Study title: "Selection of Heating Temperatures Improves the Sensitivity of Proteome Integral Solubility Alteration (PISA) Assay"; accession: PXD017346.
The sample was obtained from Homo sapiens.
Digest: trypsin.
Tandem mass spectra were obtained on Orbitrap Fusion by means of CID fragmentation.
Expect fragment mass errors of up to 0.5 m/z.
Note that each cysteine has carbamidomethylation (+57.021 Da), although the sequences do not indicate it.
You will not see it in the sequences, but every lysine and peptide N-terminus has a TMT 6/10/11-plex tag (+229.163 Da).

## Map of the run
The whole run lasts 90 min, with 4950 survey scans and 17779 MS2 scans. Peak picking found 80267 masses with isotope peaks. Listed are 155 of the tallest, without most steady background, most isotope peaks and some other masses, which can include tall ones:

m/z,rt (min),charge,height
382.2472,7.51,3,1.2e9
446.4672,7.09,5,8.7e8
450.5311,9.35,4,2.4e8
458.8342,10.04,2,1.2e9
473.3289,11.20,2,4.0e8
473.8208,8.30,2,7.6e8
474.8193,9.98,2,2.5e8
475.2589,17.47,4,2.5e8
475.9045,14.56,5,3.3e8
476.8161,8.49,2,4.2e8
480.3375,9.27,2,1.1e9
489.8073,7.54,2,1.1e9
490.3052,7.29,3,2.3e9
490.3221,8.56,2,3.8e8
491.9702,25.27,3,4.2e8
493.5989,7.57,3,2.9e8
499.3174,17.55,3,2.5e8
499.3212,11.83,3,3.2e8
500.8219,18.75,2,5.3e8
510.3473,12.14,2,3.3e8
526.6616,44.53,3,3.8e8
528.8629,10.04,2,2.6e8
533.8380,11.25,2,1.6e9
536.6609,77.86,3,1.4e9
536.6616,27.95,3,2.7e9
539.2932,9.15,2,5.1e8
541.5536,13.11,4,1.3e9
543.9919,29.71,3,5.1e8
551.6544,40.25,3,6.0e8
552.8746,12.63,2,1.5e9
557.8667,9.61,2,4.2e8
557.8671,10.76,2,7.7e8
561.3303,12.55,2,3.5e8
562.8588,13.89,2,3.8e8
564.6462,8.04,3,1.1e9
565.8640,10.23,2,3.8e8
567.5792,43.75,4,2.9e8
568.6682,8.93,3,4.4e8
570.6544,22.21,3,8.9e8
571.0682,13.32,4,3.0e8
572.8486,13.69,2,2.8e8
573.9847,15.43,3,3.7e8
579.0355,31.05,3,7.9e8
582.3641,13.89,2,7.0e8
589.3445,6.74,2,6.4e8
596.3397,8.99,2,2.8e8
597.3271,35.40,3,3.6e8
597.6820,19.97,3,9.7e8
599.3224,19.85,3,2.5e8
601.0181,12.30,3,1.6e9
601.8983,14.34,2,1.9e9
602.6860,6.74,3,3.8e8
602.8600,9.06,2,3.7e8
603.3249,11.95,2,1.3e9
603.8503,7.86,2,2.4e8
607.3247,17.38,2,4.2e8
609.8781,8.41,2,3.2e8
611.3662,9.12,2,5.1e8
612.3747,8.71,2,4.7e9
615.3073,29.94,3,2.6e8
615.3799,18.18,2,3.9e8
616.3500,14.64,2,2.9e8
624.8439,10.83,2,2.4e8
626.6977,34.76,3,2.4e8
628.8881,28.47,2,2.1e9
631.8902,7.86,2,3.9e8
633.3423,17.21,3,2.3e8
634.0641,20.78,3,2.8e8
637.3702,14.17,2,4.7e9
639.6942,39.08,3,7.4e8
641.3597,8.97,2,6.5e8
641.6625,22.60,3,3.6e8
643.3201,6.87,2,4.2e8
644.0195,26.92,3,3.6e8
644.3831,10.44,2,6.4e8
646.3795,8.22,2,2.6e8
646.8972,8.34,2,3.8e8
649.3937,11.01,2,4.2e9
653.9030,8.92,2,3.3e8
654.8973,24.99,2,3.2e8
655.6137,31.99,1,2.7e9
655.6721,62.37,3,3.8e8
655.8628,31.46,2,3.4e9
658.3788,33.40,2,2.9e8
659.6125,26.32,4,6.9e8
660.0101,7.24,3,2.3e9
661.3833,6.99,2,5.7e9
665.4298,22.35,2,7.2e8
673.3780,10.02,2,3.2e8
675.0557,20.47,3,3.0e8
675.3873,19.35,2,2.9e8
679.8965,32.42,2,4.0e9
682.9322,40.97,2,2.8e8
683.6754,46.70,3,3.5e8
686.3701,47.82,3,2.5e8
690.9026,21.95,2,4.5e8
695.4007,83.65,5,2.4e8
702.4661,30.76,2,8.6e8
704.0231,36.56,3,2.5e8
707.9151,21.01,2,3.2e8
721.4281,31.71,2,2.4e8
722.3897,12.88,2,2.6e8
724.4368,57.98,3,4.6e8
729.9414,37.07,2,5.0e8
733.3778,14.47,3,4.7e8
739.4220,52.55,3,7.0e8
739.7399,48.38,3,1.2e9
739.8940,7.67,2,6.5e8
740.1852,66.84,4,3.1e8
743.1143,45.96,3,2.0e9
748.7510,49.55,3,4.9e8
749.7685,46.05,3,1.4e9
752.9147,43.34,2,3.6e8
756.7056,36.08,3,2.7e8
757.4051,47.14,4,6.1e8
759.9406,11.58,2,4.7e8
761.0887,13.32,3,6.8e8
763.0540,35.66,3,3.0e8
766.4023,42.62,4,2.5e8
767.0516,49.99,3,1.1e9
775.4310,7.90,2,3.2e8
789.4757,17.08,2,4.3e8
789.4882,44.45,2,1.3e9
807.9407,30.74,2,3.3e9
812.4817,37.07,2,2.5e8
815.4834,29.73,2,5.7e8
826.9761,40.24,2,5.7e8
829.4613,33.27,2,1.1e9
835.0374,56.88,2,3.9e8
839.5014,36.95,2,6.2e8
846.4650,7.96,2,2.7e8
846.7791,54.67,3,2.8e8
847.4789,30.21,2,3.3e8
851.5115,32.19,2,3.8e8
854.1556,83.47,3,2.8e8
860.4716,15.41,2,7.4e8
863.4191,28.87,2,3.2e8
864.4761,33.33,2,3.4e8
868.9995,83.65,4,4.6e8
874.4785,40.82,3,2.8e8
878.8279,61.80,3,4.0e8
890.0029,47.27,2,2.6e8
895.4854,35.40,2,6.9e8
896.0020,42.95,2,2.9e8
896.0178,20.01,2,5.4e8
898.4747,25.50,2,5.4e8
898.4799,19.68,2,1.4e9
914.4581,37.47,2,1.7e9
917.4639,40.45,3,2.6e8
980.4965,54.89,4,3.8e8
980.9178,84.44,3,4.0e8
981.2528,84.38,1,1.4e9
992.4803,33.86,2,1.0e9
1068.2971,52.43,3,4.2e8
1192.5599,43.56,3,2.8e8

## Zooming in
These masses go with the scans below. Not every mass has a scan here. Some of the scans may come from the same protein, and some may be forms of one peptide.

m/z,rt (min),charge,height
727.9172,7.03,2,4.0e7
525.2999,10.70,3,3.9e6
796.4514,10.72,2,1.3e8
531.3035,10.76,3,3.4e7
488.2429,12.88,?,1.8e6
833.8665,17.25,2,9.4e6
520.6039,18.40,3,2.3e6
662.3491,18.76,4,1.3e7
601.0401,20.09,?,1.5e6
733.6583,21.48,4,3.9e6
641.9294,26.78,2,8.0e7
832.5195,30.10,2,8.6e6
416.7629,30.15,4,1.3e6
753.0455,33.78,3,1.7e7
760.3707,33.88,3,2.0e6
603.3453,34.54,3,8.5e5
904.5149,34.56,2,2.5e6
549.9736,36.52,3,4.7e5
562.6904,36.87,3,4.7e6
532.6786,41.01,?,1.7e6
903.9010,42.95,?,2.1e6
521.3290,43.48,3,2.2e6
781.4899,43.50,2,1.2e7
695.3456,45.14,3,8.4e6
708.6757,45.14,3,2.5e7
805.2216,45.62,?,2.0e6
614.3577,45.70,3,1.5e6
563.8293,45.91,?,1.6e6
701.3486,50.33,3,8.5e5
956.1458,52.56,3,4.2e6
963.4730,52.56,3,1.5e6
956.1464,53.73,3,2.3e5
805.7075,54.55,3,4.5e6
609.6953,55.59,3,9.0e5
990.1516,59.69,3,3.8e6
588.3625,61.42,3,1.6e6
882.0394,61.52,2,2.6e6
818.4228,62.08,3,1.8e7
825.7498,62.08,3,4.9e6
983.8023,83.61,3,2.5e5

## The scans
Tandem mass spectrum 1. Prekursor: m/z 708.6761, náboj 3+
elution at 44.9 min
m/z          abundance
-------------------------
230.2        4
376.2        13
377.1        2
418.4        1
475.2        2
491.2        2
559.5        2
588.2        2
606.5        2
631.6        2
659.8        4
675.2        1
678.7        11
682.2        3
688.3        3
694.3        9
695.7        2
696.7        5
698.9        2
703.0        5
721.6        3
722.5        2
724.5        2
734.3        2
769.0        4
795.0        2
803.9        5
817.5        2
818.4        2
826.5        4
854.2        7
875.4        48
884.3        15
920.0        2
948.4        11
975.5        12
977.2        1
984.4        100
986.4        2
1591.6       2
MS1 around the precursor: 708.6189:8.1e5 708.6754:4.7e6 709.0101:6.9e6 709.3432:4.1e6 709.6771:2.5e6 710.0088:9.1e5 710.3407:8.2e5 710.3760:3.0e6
Ions assigned: none
Call: not identified

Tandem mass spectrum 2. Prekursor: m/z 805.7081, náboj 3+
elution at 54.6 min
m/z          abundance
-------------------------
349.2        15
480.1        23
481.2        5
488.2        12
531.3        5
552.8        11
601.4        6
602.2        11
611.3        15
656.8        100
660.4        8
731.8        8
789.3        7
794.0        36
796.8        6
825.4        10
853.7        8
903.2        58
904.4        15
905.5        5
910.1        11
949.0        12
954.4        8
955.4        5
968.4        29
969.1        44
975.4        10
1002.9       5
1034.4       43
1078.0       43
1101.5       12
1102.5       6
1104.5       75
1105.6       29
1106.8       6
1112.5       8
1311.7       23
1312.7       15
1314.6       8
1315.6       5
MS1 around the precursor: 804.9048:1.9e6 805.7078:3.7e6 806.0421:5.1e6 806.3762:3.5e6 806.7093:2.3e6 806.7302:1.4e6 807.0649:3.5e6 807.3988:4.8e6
Ions assigned:
- y3 +SSR, 349.2
- y4 +M, 480.1
- y5 +M, 611.3
- y7 +DV, 825.4
- y8 +E, 954.4
- y9 +F, 1101.5
- y11 +PI, 1311.7
- y11++, 656.8
- b3 +GLM, 531.3
- b4 +E, 660.4
- b5 +E, 789.3
- b7 +DA, 975.4
- b7++, 488.2
- b8 +E, 1104.5
- b8++, 552.8
- b9++ +P, 601.4
- b10 +I, 1314.6
- b11++ +F, 731.8
- b13++ +ED, 853.7
- b14++ +V, 903.2
- b15++ +M, 968.4
- b16++ +M, 1034.4
- b17++ +S, 1078.0
- y4 isotope, 481.2
- y8 isotope, 955.4
- y9 isotope, 1102.5
- b8 isotope, 1105.6
- y11 isotope, 1312.7
- b10 isotope, 1315.6
Call: GLMEEDAEPIFEDVMMSSR, probability 99%

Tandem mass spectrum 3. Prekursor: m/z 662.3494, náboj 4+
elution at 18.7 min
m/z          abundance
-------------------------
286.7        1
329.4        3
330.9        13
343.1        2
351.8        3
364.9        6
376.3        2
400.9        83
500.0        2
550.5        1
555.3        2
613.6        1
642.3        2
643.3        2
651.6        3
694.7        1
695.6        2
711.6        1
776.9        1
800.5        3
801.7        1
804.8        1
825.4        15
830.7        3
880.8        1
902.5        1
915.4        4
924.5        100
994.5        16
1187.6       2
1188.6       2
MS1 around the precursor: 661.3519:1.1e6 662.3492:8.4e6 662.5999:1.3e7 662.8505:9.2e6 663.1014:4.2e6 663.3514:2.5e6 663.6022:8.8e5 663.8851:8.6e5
Ions assigned:
- y1 +K, 376.3
- y3++ +QR, 330.9
- b5, 800.5
- b5++, 400.9
- b3-NH3, 555.3
- b5 isotope, 801.7
Call: REGIDPTPYYWYTDQRK, probability 99%

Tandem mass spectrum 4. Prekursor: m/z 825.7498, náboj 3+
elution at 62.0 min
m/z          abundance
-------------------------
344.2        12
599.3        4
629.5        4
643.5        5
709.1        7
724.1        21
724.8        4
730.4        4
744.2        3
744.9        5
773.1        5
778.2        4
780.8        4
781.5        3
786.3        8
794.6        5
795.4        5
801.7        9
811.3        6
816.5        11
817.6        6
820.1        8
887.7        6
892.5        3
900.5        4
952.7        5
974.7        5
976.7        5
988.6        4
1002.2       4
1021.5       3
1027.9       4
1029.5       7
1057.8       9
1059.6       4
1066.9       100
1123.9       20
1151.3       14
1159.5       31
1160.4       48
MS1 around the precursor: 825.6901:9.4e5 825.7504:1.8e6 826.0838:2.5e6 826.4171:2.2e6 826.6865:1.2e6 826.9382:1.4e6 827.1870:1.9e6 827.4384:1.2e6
Ions assigned: none
Call: unidentified

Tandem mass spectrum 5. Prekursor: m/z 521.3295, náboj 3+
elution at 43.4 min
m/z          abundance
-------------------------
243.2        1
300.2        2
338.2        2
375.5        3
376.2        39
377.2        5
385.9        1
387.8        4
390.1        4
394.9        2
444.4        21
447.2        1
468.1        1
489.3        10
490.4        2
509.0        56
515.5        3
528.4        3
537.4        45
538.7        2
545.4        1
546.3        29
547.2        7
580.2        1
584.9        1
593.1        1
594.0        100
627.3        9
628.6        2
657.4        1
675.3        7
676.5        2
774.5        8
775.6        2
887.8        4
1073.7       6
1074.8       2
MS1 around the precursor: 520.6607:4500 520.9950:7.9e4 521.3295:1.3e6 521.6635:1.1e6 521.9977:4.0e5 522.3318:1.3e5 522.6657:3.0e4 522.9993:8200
Ions assigned:
- y1 +K, 376.2
- y2 +L, 489.3
- y3 +G, 546.3
- y4 +E, 675.3
- y5++ +L, 394.9
- b4, 627.3
- b5 +F, 774.5
- b5++, 387.8
- b6++ +L, 444.4
- b7++ +E, 509.0
- b8 +G, 1073.7
- b8++, 537.4
- b9++ +L, 594.0
- p-H2O+++, 515.5
- y1 isotope, 377.2
- y2 isotope, 490.4
- y3 isotope, 547.2
- y4 isotope, 676.5
- b5 isotope, 775.6
- b8 isotope, 1074.8
Call: GQLVFLEGLK, probability 99%

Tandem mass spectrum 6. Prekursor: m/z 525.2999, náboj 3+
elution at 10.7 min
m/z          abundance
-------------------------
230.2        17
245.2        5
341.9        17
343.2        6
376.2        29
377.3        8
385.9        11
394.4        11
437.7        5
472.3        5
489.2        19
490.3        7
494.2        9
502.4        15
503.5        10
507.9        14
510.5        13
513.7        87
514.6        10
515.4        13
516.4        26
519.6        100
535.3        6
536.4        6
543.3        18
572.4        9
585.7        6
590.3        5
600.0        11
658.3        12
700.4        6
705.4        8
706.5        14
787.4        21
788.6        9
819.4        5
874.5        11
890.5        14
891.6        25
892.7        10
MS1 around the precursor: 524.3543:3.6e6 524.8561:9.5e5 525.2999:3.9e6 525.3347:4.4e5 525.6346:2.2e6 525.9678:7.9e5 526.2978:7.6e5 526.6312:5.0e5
Ions assigned:
- y1 +K, 376.2
- y2 +L, 489.2
- y2++, 245.2
- y3 +T(-h2o), 572.4
- y4 +Q, 700.4
- y7++ +DES, 516.4
- b2 +EL, 472.3
- b4 +AD, 658.3
- b6 +ES, 874.5
- b6++, 437.7
- b9++ +QT(-h2o)L, 600.0
- a3, 515.4
- y5++ or b5++, 394.4
- b3 or b8++, 543.3
- b5 or y5, 787.4
- p-H2O+++, 519.6
- y1 isotope, 377.3
- y2 isotope, 490.3
Call: ELADESQT(-h2o)LK, probability 80% / anything else, probability 20%

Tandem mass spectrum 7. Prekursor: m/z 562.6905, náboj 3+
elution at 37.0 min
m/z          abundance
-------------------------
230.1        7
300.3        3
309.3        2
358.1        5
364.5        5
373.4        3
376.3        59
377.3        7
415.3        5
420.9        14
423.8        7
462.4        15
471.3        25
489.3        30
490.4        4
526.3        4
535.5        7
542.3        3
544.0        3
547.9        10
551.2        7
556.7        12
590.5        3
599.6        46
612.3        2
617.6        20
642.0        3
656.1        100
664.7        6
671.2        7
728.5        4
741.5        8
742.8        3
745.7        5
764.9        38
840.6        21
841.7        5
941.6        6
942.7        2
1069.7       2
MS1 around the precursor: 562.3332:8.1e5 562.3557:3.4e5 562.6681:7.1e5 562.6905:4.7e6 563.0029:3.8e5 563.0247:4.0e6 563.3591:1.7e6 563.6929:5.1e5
Ions assigned:
- y1 +K, 376.3
- y2 +L, 489.3
- y3 +Q, 617.6
- y3++, 309.3
- y4 +Q, 745.7
- y4++, 373.4
- y5++ +T, 423.8
- b4, 612.3
- b5 +E, 741.5
- b6 +V, 840.6
- b6++, 420.9
- b7 +T, 941.6
- b8 +Q, 1069.7
- b8++, 535.5
- b9++ +Q, 599.6
- b10++ +L, 656.1
- y4-NH3, 728.5
- b7-H2O++, 462.4
- b8-H2O++, 526.3
- b9-H2O++, 590.5
- b7++ or y2-H2O, 471.3
- p-H2O+++, 556.7
- y1 isotope, 377.3
- y2 isotope, 490.4
- b6 isotope, 841.7
- b7 isotope, 942.7
Call: VLVAEVTQQLK, probability 99%

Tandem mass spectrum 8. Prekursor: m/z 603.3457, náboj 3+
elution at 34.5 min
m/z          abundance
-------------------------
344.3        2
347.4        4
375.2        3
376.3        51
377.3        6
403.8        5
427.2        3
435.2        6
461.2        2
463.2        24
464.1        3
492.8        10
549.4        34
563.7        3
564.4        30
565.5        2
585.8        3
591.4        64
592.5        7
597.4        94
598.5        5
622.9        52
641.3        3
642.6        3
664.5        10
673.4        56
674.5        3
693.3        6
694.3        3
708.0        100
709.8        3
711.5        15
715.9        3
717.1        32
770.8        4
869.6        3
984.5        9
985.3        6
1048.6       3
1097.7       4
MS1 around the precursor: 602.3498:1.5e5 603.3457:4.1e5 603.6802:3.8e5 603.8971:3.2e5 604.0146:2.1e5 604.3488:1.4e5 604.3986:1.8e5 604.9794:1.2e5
Ions assigned:
- y1 +K, 376.3
- y2 +S, 463.2
- y3 +T, 564.4
- y4 +F, 711.5
- b1 +N, 344.3
- b4 +PTV, 641.3
- b6 +EV, 869.6
- b6++, 435.2
- b7 +D, 984.5
- b7++, 492.8
- b8 +L, 1097.7
- b8++, 549.4
- b9++ +F, 622.9
- b10++ +T, 673.4
- b11++ +S, 717.1
- b10-H2O++, 664.5
- b11-H2O++, 708.0
- p-H2O+++, 597.4
- y1 isotope, 377.3
- y2 isotope, 464.1
- y3 isotope, 565.5
- b7 isotope, 985.3
Call: NPTVEVDLFTSK, probability 99%

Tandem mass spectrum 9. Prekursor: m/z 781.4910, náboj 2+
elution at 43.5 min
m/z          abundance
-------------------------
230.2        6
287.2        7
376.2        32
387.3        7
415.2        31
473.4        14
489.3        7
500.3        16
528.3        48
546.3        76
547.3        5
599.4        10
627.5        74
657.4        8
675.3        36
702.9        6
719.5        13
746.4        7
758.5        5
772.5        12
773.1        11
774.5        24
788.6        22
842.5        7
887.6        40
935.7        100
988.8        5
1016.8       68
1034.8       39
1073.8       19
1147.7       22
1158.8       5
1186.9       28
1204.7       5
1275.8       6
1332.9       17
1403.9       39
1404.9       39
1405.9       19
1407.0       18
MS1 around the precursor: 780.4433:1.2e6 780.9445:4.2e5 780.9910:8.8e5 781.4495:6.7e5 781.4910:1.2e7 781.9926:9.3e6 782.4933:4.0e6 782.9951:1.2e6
The same neutral mass as scan 5, at another charge and at about the same time. Recurring here: scan 5's b4, b5, b8, y1, y2, y3 and y4.
Ions assigned:
- y1 +K, 376.2
- y2 +L, 489.3
- y3 +G, 546.3
- y4 +E, 675.3
- y5 +L, 788.6
- y6 +F, 935.7
- y7 +V, 1034.8
- y8 +L, 1147.7
- y9 +Q, 1275.8
- b1 +G, 287.2
- b2 +Q, 415.2
- b3 +L, 528.3
- b4 +V, 627.5
- b5 +F, 774.5
- b6 +L, 887.6
- b7 +E, 1016.8
- b8 +G, 1073.8
- b9 +L, 1186.9
- y4-H2O, 657.4
- a2, 387.3
- a3, 500.3
- a4, 599.4
- a5, 746.4
- a7, 988.8
- a9, 1158.8
- p-H2O++, 772.5
- y3 isotope, 547.3
Call: GQLVFLEGLK, probability 99%

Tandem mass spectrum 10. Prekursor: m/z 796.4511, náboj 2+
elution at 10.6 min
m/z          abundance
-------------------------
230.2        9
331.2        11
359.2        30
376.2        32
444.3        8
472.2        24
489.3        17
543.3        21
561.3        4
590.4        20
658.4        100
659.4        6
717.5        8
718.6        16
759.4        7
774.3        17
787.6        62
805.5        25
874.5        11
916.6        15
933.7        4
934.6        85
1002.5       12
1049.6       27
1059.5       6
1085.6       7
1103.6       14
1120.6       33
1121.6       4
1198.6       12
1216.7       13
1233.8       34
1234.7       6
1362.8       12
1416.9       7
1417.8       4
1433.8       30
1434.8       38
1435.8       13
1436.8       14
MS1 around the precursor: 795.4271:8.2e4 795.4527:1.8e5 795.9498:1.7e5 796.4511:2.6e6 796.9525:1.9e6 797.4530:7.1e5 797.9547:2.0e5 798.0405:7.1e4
Ions assigned:
- y1 +K, 376.2
- y2 +L, 489.3
- y3 +T, 590.4
- y4 +Q, 718.6
- y5 +S, 805.5
- y6 +E, 934.6
- y7 +D, 1049.6
- y8 +A, 1120.6
- y8++, 561.3
- y9 +L, 1233.8
- b1 +E, 359.2
- b2 +L, 472.2
- b3 +A, 543.3
- b4 +D, 658.4
- b6 +ES, 874.5
- b7 +Q, 1002.5
- b8 +T, 1103.6
- b9 +L, 1216.7
- y6-H2O, 916.6
- b8-H2O, 1085.6
- b9-H2O, 1198.6
- a1, 331.2
- a2, 444.3
- a5, 759.4
- p-H2O++, 787.6
- b4 isotope, 659.4
- y8 isotope, 1121.6
- y9 isotope, 1234.7
Call: ELADESQTLK, probability 99%

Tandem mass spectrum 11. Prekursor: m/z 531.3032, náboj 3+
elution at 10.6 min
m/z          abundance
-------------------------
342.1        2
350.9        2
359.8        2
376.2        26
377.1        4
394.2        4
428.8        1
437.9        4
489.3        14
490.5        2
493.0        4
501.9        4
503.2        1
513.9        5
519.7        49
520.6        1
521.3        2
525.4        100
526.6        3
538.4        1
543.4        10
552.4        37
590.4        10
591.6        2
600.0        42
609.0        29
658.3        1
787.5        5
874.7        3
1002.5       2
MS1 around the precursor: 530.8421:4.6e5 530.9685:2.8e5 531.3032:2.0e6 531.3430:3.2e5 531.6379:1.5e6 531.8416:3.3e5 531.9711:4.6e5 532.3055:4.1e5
Same neutral mass as scan 10, in a different charge state and at about the same time. The peaks in common include that scan's b4, b7, y1, y2 and y3.
Ions assigned:
- y1 +K, 376.2
- y2 +L, 489.3
- y3 +T, 590.4
- b4, 658.3
- b5 +E, 787.5
- b6++ +S, 437.9
- b7 +Q, 1002.5
- b7++, 501.9
- b8++ +T, 552.4
- b9++ +L, 609.0
- b7-H2O++, 493.0
- b9-H2O++, 600.0
- b3 or b8-H2O++, 543.4
- y1 isotope, 377.1
- y2 isotope, 490.5
- y3 isotope, 591.6
Call: ELADESQTLK, probability 99%

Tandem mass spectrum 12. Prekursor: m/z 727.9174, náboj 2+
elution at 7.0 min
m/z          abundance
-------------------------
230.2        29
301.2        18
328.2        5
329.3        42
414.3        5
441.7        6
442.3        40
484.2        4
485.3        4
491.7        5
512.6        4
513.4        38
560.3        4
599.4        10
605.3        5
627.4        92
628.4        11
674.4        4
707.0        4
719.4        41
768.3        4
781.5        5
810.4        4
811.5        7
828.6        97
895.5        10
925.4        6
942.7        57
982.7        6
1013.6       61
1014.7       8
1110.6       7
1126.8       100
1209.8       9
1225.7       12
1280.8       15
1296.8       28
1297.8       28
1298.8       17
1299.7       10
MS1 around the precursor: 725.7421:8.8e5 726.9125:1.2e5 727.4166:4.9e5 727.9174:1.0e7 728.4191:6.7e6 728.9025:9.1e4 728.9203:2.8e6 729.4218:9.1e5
Ions assigned:
- y5, 560.3
- y6 +N, 674.4
- y8 +PG, 828.6
- y9 +N, 942.7
- y10 +A, 1013.6
- y11 +L, 1126.8
- b1 +V, 329.3
- b2 +L, 442.3
- b3 +A, 513.4
- b4 +N, 627.4
- b6 +PG, 781.5
- b7 +N, 895.5
- b8 +S, 982.7
- b9 +Q, 1110.6
- b10 +V, 1209.8
- b11 +A, 1280.8
- y3-NH3, 328.2
- y8-H2O, 810.4
- y8-NH3, 811.5
- y9-NH3, 925.4
- a1, 301.2
- a2, 414.3
- a3, 485.3
- a4, 599.4
- b4 isotope, 628.4
- y10 isotope, 1014.7
Call: VLANPGNSQVAR, probability 99%

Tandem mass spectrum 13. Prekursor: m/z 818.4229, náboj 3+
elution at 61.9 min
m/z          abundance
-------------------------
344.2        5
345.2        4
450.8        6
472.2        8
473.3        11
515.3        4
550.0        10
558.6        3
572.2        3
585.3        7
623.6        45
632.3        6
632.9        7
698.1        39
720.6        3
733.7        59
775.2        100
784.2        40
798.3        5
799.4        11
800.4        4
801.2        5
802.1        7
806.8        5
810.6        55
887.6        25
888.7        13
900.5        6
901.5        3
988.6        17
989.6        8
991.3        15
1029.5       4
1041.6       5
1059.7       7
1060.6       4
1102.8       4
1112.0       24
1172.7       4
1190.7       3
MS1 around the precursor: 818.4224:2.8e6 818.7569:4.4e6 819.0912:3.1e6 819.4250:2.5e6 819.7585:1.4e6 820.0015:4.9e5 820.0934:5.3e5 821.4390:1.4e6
Ions assigned:
- y4, 473.3
- y5 +V, 572.2
- y8 +APF, 887.6
- y9 +T, 988.6
- y10 +A, 1059.7
- y11 +M, 1190.7
- b1 +N, 344.2
- b7, 900.5
- b8 +E, 1029.5
- b10++ +SF, 632.3
- b11++ +M, 698.1
- b12++ +A, 733.7
- b13++ +T, 784.2
- b17++, 991.3
- b19++ +QI, 1112.0
- y7-NH3, 799.4
- y11-H2O, 1172.7
- b10-H2O++, 623.6
- b13-H2O++, 775.2
- b14-H2O++, 810.6
- y7-NH3 isotope, 800.4
- y8 isotope, 888.7
- b7 isotope, 901.5
- y9 isotope, 989.6
- y10 isotope, 1060.6
Call: NPSAMAVESFMATAPFVQIGR, probability 99%

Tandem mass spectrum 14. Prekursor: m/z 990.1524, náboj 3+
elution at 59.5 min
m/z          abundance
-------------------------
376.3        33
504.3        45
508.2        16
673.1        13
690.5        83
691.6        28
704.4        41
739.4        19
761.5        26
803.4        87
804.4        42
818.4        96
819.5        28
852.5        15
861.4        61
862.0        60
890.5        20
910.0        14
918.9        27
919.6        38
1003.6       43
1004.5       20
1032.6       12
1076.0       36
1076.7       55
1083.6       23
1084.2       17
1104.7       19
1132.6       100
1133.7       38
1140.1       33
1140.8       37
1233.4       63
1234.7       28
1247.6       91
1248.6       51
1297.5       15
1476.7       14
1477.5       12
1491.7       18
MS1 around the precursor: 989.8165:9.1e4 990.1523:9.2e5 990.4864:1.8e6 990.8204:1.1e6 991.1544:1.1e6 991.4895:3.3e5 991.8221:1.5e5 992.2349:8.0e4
Ions assigned:
- y1 +K, 376.3
- y2 +Q, 504.3
- y3 +W, 690.5
- y4 +A, 761.5
- y5 +G, 818.4
- y6 +W, 1004.5
- y8 +DD, 1234.7
- y10++ +DQ, 739.4
- y12++ +PF, 861.4
- y13++ +D, 918.9
- y16++ +SIE, 1083.6
- b2 +DY, 508.2
- b4 +PV, 704.4
- b5 +V, 803.4
- b6 +S, 890.5
- b7 +I, 1003.6
- b8 +E, 1132.6
- b9 +D, 1247.6
- b10++ +P, 673.1
- b11 +F, 1491.7
- b16++, 1076.0
- b17++ +G, 1104.7
- b18++ +A, 1140.1
- b19++ +W, 1233.4
- b20++ +Q, 1297.5
- y12-H2O++, 852.5
- y13-H2O++, 910.0
- y3 isotope, 691.6
- b5 isotope, 804.4
- y5 isotope, 819.5
- b8 isotope, 1133.7
- b9 isotope, 1248.6
Call: DYPVVSIEDPFDQDDWGAWQK, probability 99%

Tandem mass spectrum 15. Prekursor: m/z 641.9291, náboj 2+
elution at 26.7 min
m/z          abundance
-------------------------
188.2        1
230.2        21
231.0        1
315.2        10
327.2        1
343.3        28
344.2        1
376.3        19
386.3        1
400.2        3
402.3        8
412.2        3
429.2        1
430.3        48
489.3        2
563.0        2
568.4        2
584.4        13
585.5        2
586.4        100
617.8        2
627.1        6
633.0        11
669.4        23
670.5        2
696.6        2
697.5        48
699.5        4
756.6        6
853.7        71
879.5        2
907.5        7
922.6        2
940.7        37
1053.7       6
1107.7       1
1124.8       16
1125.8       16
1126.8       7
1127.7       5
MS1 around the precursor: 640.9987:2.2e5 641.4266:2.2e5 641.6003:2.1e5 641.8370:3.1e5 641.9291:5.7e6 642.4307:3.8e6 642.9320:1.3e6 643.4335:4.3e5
Ions assigned:
- y1 +K, 376.3
- y3 +PL, 586.4
- y4 +I, 699.5
- y5 +G, 756.6
- y6 +P, 853.7
- y7 +S, 940.7
- b1 +L, 343.3
- b2 +S, 430.3
- b4 +PG, 584.4
- b5 +I, 697.5
- b7 +PL, 907.5
- y3-H2O, 568.4
- y7-H2O, 922.6
- b2-H2O, 412.2
- a1, 315.2
- a2, 402.3
- a5, 669.4
- p-H2O++, 633.0
- b4 isotope, 585.5
Call: LSPGIPLK, probability 99%

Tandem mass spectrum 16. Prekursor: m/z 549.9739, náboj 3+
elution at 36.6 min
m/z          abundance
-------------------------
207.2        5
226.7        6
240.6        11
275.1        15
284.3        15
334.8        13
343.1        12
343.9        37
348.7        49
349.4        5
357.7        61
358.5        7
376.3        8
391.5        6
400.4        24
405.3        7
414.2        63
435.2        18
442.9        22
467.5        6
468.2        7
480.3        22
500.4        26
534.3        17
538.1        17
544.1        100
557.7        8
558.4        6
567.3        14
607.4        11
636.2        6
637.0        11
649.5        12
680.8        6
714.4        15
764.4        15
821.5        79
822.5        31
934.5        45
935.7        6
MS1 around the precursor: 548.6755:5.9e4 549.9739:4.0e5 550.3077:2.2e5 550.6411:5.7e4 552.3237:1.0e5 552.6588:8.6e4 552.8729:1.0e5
Ions assigned:
- y3 +FLR, 435.2
- y4 +V, 534.3
- y5 +D, 649.5
- y6 +D, 764.4
- y7 +G, 821.5
- y8 +L, 934.5
- b2 +LH, 480.3
- b2++, 240.6
- b3 +S, 567.3
- b3++, 284.3
- b4 +F, 714.4
- b4++, 357.7
- b5++ +L, 414.2
- b6++ +G, 442.9
- b7++ +D, 500.4
- b8++ +D, 557.7
- b9++ +V, 607.4
- b10++ +F, 680.8
- p-H2O+++, 544.1
- y7 isotope, 822.5
- y8 isotope, 935.7
Call: LHSFLGDDVFLR, probability 99%

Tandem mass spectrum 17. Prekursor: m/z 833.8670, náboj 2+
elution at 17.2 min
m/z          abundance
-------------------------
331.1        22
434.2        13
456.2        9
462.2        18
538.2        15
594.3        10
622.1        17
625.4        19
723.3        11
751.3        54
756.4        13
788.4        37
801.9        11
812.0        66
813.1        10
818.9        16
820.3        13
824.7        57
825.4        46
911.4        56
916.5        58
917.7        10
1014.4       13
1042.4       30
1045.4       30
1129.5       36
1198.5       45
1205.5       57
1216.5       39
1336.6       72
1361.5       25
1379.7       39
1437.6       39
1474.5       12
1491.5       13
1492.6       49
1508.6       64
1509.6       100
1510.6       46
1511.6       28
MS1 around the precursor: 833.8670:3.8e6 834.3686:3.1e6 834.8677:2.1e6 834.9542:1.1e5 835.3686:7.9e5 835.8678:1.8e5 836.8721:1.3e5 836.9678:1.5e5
Ions assigned:
- y4, 538.2
- y5 +S, 625.4
- y6 +M, 756.4
- y7 +C, 916.5
- y8 +E, 1045.4
- y9 +C, 1205.5
- y10 +M, 1336.6
- b1 +T, 331.1
- b2 +M, 462.2
- b4 +CE, 751.3
- b5 +C, 911.4
- b6 +M, 1042.4
- b7 +S, 1129.5
- b8 +S, 1216.5
- b9 +Y, 1379.7
- b10 +L, 1492.6
- b8-H2O, 1198.5
- b9-H2O, 1361.5
- b10-H2O, 1474.5
- a3, 594.3
- a4, 723.3
- a6, 1014.4
- a2 or y3-NH3, 434.2
- p-H2O++, 824.7
- y7 isotope, 917.7
Call: TMCECMSSYLR, probability 99%

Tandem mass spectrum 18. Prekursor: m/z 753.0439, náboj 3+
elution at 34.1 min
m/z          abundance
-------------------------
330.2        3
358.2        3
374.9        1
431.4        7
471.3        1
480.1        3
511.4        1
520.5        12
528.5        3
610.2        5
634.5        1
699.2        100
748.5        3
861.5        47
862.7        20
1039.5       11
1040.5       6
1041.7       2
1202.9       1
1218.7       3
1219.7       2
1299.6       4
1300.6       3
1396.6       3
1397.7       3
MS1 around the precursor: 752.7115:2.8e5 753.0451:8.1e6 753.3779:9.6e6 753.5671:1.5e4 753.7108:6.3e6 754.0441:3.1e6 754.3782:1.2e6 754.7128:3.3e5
Ions assigned:
- y8, 1039.5
- y8++, 520.5
- y10 +PY, 1299.6
- y11 +P, 1396.6
- y11++, 699.2
- b3 +YQL, 634.5
- b4 +N, 748.5
- b5 +L, 861.5
- b5++, 431.4
- b6++ +P, 480.1
- b7++ +P, 528.5
- b8 +Y, 1218.7
- b8++, 610.2
- b5 isotope, 862.7
- y8 isotope, 1040.5
- b8 isotope, 1219.7
- y10 isotope, 1300.6
- y11 isotope, 1397.7
Call: YQLNLPPYPDTECVYR, probability 90%

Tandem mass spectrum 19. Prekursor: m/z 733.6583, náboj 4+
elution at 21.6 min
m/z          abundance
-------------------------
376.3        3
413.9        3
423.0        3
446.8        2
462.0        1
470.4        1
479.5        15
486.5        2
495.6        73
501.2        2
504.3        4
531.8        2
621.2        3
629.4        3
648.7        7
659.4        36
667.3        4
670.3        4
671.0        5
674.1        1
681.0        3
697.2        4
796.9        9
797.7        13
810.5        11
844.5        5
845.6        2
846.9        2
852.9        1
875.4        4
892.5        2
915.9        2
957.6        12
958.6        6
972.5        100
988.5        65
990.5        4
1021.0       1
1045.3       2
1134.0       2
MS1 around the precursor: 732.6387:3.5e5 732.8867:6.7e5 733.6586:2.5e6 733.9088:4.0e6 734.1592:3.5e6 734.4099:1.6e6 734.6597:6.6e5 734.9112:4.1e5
Ions assigned:
- y1 +K, 376.3
- y2 +Q, 504.3
- y3 +Y, 667.3
- y5 +PQ, 892.5
- y6++ +P, 495.6
- y11++, 796.9
- y15+++, 659.4
- b4, 629.4
- b6 +SQ, 844.5
- b7 +L, 957.6
- b7++, 479.5
- b6 isotope, 845.6
- b7 isotope, 958.6
Call: ASLQSQLPEGVPQHQLPPQYQK, probability 99%

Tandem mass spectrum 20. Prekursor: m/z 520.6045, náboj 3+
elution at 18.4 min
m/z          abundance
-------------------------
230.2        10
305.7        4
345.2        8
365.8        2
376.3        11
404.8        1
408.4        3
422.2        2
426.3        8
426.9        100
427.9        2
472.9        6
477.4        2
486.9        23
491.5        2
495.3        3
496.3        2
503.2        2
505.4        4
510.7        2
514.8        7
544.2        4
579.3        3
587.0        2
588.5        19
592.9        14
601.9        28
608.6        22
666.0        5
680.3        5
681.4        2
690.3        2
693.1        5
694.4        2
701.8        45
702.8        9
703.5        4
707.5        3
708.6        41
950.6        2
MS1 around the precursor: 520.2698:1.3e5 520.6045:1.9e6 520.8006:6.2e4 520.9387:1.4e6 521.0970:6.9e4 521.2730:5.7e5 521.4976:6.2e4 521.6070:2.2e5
Ions assigned: none
Call: unknown

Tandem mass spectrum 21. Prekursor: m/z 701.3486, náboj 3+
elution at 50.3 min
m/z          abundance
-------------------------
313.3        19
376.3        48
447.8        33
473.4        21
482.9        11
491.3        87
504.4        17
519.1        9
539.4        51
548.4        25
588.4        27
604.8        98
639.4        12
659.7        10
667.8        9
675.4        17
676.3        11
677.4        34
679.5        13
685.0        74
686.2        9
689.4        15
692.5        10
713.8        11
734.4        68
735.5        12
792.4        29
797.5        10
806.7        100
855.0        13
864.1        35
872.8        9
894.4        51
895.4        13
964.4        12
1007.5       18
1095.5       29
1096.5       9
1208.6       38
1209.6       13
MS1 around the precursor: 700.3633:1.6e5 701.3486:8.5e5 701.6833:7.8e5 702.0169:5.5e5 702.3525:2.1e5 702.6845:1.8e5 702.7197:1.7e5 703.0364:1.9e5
Ions assigned:
- y1 +K, 376.3
- y2 +D, 491.3
- y3 +W, 677.4
- y4 +G, 734.4
- y5 +C, 894.4
- y5++, 447.8
- y6 +I, 1007.5
- y6++, 504.4
- b4, 588.4
- b5 +S, 675.4
- b8 +MGT, 964.4
- b8++, 482.9
- b9 +M, 1095.5
- b9++, 548.4
- b10 +I, 1208.6
- b10++, 604.8
- b11++ +C, 685.0
- b13++ +GW, 806.7
- b14++ +D, 864.1
- b9-H2O++, 539.4
- b13-H2O++, 797.5
- b14-H2O++, 855.0
- y4 isotope, 735.5
- y5 isotope, 895.4
- b9 isotope, 1096.5
- b10 isotope, 1209.6
Call: GMGLSMGTMICGWDK, probability 99%

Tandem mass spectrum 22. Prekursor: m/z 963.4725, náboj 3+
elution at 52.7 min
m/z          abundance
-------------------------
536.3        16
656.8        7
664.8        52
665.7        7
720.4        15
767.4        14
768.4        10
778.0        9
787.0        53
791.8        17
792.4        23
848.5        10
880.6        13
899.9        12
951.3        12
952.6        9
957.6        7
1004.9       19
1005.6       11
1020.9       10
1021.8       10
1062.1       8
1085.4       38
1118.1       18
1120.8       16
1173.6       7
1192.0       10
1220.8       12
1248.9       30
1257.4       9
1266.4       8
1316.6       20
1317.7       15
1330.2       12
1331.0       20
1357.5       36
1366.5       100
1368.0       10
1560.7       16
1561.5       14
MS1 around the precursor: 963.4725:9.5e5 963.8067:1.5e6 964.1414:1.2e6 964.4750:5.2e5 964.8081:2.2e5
Ions assigned: none
Call: unassigned

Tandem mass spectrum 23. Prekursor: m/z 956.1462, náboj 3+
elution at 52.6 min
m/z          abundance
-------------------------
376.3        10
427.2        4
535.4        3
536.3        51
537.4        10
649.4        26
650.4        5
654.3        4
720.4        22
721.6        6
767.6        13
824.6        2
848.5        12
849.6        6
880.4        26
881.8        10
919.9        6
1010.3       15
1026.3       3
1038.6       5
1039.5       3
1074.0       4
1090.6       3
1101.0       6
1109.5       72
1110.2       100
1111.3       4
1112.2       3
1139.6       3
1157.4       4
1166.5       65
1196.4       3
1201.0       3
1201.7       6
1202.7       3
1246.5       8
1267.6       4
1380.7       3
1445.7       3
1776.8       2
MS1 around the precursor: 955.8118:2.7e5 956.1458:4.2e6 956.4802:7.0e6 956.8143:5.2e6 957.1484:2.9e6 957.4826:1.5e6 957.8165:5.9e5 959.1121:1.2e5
Ions assigned:
- y1 +K, 376.3
- y2 +C, 536.3
- y3 +I, 649.4
- y4 +A, 720.4
- y5 +Q, 848.5
- y7 +EL, 1090.6
- b4, 654.3
- b6 +LL, 880.4
- b8 +AS, 1038.6
- b11 +YDE, 1445.7
- b14 +DSE, 1776.8
- b16++ +EL, 1010.3
- b17++ +Q, 1074.0
- b18++ +A, 1109.5
- b19++ +I, 1166.5
- b5 or y11-NH3++, 767.6
- y2 isotope, 537.4
- y3 isotope, 650.4
- y4 isotope, 721.6
- y5 isotope, 849.6
- b8 isotope, 1039.5
Call: YGGFLLASYDEDSEELQAICK, probability 99%

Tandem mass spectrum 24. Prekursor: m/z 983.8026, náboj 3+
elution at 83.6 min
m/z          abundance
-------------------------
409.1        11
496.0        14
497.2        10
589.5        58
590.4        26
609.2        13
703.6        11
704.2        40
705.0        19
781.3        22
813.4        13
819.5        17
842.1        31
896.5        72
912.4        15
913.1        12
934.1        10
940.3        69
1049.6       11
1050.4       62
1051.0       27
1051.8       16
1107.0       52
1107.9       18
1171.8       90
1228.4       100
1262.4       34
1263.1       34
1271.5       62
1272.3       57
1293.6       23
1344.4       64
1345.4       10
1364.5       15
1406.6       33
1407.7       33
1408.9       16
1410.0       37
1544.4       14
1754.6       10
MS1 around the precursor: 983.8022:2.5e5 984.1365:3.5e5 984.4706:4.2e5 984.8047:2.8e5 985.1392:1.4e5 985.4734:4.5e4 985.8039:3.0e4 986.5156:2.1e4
Ions assigned:
- y3 +YLN, 409.1
- y4 +S, 496.0
- y5 +L, 609.2
- b3 +FLV, 589.5
- b9, 1293.6
- b10 +I, 1406.6
- b13++ +CQE, 912.4
- b15++ +QF, 1050.4
- b16++ +L, 1107.0
- b19++ +ELS, 1271.5
- b19-H2O++, 1262.4
- b3 isotope, 590.4
- b10 isotope, 1407.7
Call: FLVPDMMDDICQEQFLELSYLN, probability 90%

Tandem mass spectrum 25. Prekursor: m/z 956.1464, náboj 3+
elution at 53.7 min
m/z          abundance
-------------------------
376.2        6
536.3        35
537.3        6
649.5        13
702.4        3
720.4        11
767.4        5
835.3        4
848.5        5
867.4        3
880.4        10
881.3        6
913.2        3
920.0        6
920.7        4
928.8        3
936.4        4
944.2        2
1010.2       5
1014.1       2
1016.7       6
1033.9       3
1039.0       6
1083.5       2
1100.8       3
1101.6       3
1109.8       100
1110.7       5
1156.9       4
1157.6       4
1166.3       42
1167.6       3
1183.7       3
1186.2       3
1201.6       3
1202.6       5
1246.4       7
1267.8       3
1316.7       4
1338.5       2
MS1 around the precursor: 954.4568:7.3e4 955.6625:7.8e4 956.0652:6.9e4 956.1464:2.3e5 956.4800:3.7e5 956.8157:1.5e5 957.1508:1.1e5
Same precursor as scan 23. The peaks in common include that scan's b16++, b18++, b19++, y1, y2, y3, y4 and y5.
Ions assigned:
- y1 +K, 376.2
- y2 +C, 536.3
- y3 +I, 649.5
- y4 +A, 720.4
- y5 +Q, 848.5
- b5, 767.4
- b6 +L, 880.4
- b10, 1316.7
- b16++, 1010.2
- b18++ +QA, 1109.8
- b19++ +I, 1166.3
- y8-NH3, 1202.6
- y2 isotope, 537.3
- b6 isotope, 881.3
Call: YGGFLLASYDEDSEELQAICK, probability 99%

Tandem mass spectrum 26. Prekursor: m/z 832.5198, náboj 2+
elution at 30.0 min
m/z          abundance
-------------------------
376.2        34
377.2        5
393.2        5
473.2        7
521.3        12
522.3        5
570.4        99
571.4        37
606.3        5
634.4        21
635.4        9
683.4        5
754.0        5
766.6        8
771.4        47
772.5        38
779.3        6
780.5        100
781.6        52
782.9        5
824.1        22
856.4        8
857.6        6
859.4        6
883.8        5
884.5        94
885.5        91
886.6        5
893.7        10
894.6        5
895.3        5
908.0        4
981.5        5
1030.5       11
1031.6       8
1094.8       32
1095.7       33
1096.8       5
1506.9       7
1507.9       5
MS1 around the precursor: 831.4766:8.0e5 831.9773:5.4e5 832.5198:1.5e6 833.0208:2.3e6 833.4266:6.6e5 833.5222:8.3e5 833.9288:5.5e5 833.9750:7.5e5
Ions assigned:
- y1 +K, 376.2
- y2 +P, 473.2
- y3 +P, 570.4
- y4 +L, 683.4
- y5 +P, 780.5
- y6 +I, 893.7
- y7 +H, 1030.5
- b1 +Y, 393.2
- b2 +Q, 521.3
- b3 +I, 634.4
- b4 +H, 771.4
- b5 +I, 884.5
- b6 +P, 981.5
- b7 +L, 1094.8
- a3, 606.3
- y1 isotope, 377.2
- b2 isotope, 522.3
- y3 isotope, 571.4
- b3 isotope, 635.4
- y5 isotope, 781.6
- y6 isotope, 894.6
- y7 isotope, 1031.6
Call: YQIHIPLPPK, probability 99%

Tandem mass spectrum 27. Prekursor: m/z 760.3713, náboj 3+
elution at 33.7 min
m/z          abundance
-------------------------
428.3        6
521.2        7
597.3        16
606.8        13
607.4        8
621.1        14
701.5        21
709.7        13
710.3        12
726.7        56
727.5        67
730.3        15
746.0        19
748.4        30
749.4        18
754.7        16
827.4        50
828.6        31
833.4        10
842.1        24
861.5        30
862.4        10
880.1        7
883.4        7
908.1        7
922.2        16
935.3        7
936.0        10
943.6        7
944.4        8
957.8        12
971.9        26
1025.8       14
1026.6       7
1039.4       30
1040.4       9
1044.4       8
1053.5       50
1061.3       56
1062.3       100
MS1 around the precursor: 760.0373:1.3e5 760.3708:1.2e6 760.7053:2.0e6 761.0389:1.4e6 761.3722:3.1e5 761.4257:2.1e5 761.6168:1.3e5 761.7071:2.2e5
Compared with scan 18, this peptide measures about 21.98 Da heavier. Recurring here: scan 18's b4 and b5. Shifted by that mass, divided by the ion's charge: that scan's y8 to 1061.3, y11++ to 709.7.
Ions assigned:
- y4, 597.3
- y6 +TE, 827.4
- y8 +PD(na), 1061.3
- y11++ +PPY, 709.7
- y14++ +LNL, 880.1
- y15++ +Q, 944.4
- b2 +YQ, 521.2
- b4 +LN, 748.4
- b5 +L, 861.5
- b10++, 726.7
- b12++ +TE, 842.1
- b13++ +C, 922.2
- b14++ +V, 971.9
- b15++ +Y, 1053.5
- p-H2O+++, 754.7
- b4 isotope, 749.4
- b5 isotope, 862.4
Call: YQLNLPPYPDTECVYR and a sodium ion in place of a proton (+21.982 Da), position not fixed by the fragments, probability 90%

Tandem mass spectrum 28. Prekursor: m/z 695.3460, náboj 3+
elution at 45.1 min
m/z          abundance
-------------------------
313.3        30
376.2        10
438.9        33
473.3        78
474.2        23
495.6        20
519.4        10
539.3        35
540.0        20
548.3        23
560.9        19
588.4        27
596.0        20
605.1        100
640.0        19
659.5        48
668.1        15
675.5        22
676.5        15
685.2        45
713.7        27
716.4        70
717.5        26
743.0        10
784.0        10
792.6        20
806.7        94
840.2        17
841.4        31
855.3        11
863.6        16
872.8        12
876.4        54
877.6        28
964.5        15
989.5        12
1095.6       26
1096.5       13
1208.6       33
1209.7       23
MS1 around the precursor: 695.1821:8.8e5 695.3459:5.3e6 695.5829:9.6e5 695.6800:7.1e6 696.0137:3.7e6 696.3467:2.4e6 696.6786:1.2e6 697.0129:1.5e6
Against scan 21, the neutral mass is about 18.01 Da lighter. The peaks in common include scan 21's b8, b9, b9++, b10, b10++, b11++, b13++ and y1. Shifted by that mass, divided by the ion's charge: that scan's b14++ to 855.3, y2 to 473.3, y3 to 659.5, y4 to 716.4, y5 to 876.4.
Ions assigned:
- y1 +K, 376.2
- y2 +D(-h2o), 473.3
- y3 +W, 659.5
- y4 +G, 716.4
- y5 +C, 876.4
- y5++, 438.9
- y6 +I, 989.5
- y6++, 495.6
- y7++ +M, 560.9
- y9++ +GT, 640.0
- b4, 588.4
- b5 +S, 675.5
- b7 +MG, 863.6
- b8 +T, 964.5
- b9 +M, 1095.6
- b9++, 548.3
- b10 +I, 1208.6
- b10++, 605.1
- b11++ +C, 685.2
- b12++ +G, 713.7
- b13++ +W, 806.7
- b14++ +D(-h2o), 855.3
- b9-H2O++, 539.3
- b10-H2O++, 596.0
- y2 isotope, 474.2
- y4 isotope, 717.5
- b9 isotope, 1096.5
- b10 isotope, 1209.7
Call: GMGLSMGTMICGWD(-h2o)K, probability 90%

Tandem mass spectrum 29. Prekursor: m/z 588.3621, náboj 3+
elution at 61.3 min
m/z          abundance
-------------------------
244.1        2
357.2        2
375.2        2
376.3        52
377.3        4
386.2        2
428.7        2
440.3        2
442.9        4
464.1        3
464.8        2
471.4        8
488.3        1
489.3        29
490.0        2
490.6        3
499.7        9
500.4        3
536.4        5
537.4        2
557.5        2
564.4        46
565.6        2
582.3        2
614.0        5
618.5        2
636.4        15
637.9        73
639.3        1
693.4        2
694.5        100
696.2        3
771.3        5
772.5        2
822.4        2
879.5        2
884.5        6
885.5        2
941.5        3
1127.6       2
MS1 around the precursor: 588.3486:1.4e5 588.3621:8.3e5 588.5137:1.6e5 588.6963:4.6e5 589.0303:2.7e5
Ions assigned:
- y1 +K, 376.3
- y2 +L, 489.3
- y3 +F, 636.4
- y5 +GE, 822.4
- y6 +G, 879.5
- y6++, 440.3
- b5++, 386.2
- b6 +L, 884.5
- b6++, 442.9
- b7 +G, 941.5
- b8++ +G, 499.7
- b9 +E, 1127.6
- b9++, 564.4
- b10++ +F, 637.9
- b11++ +L, 694.5
- y1 isotope, 377.3
- b6 isotope, 885.5
Call: TLVEVLGGEFLK, probability 99%

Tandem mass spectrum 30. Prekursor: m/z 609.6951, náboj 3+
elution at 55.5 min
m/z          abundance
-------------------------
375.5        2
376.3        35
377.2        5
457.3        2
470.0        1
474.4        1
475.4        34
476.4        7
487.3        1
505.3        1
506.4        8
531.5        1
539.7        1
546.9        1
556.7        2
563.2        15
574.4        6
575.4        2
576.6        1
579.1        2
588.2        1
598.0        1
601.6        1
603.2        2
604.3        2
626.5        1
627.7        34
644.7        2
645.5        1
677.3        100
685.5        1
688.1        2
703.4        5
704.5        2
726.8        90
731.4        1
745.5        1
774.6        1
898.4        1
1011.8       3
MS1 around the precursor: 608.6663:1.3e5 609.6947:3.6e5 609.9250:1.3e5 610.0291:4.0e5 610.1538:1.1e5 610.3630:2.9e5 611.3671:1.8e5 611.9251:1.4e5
Ions assigned:
- y1 +K, 376.3
- y2 +V, 475.4
- y3 +V, 574.4
- y4 +E, 703.4
- b7++, 506.4
- b8++ +L, 563.2
- b9++ +E, 627.7
- b10++ +V, 677.3
- b11++ +V, 726.8
- y2-H2O, 457.3
- y1 isotope, 377.2
- y2 isotope, 476.4
- y3 isotope, 575.4
- y4 isotope, 704.5
Call: SYVSTMILEVVK, probability 99%

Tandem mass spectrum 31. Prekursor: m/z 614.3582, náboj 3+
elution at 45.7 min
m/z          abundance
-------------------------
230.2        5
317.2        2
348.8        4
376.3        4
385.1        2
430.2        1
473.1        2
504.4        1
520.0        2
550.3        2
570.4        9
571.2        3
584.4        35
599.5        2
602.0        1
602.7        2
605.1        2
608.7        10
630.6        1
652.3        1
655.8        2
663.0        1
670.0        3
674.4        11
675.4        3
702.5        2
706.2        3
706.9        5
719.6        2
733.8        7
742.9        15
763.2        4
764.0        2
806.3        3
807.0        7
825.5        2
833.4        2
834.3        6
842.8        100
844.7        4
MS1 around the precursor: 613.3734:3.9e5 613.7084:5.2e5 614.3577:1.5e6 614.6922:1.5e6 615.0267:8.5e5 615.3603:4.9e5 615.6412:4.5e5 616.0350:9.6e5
Ions assigned:
- y1 +K, 376.3
- y4 +GLQ, 674.4
- y11++, 763.2
- b8++, 584.4
- p-H2O+++, 608.7
- y4 isotope, 675.4
Call: SISLLCLEGLQK, carrying a sodium ion in place of a proton (+21.982 Da) at an undetermined site, probability 40% / SISSDTSSNKK, probability 5% / anything else, probability 55%

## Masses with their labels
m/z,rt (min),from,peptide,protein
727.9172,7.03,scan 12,VLANPGNSQVAR,KPNB1
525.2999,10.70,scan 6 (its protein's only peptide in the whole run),ELADESQT(-h2o)LK (uncertain),"NSFL1C, if the peptide is right (rests on one peptide)"
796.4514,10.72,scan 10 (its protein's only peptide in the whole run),ELADESQTLK,NSFL1C (rests on one peptide)
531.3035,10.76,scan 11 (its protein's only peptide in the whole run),ELADESQTLK,NSFL1C (rests on one peptide)
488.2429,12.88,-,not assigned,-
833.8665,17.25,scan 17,TMCECMSSYLR,CUL3
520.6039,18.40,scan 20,not assigned,-
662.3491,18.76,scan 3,REGIDPTPYYWYTDQRK,NARS1
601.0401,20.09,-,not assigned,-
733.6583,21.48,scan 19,ASLQSQLPEGVPQHQLPPQYQK,TAB1
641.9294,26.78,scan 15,LSPGIPLK,LIG1
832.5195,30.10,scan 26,YQIHIPLPPK,PSMC2
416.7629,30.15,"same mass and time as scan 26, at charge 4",YQIHIPLPPK,PSMC2
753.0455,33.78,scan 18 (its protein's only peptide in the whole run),YQLNLPPYPDTECVYR,NAXE (rests on one peptide)
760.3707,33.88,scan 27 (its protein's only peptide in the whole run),YQLNLPPYPDTECVYR with a sodium ion in place of a proton (+21.982 Da) (unlocalised),NAXE (rests on one peptide)
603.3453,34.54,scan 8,NPTVEVDLFTSK,ENO1
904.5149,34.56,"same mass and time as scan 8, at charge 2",NPTVEVDLFTSK,ENO1
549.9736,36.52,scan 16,LHSFLGDDVFLR,PYGL
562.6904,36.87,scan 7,VLVAEVTQQLK,CUL3
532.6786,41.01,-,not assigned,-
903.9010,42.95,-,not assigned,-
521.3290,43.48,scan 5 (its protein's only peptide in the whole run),GQLVFLEGLK,ELP6 (rests on one peptide)
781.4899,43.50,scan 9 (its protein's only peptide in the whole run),GQLVFLEGLK,ELP6 (rests on one peptide)
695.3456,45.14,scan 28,GMGLSMGTMICGWD(-h2o)K,PSMB5
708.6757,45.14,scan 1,not assigned,-
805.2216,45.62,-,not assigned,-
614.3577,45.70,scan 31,"SISLLCLEGLQK and a sodium ion in place of a proton (+21.982 Da), position not fixed by the fragments (only a guess)","FANCI, if the peptide is right"
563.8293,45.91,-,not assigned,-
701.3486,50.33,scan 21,GMGLSMGTMICGWDK,PSMB5
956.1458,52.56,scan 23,YGGFLLASYDEDSEELQAICK,LIG1
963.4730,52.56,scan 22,not assigned,-
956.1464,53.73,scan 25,YGGFLLASYDEDSEELQAICK,LIG1
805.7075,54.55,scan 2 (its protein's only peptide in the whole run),GLMEEDAEPIFEDVMMSSR,STAG1 (rests on one peptide)
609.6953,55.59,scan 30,SYVSTMILEVVK,FANCI
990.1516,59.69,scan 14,DYPVVSIEDPFDQDDWGAWQK,ENO1
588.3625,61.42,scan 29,TLVEVLGGEFLK,KPNB1
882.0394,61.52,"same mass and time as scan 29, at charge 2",TLVEVLGGEFLK,KPNB1
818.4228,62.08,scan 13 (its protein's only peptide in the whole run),NPSAMAVESFMATAPFVQIGR,TMEM43 (rests on one peptide)
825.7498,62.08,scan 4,not assigned,-
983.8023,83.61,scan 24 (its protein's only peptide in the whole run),FLVPDMMDDICQEQFLELSYLN,KHDRBS1 (rests on one peptide)

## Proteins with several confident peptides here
- Scans 7 and 17: 2 peptides of Cullin-3 (CUL3, Q13618). These scans cover residues 312-322 and 721-731 of its 768 residues.
- Scans 8 and 14: 2 peptides of Alpha-enolase (ENO1, P06733). These scans cover residues 17-28 and 286-306 of its 434 residues.
- Scans 12 and 29: 2 peptides of Importin subunit beta-1 (KPNB1, Q14974). These scans cover residues 43-54 and 634-645 of its 876 residues.
- Scans 15, 23 and 25: 2 peptides of DNA ligase 1 (LIG1, P18858). These scans cover residues 534-541 and 775-795 of its 919 residues.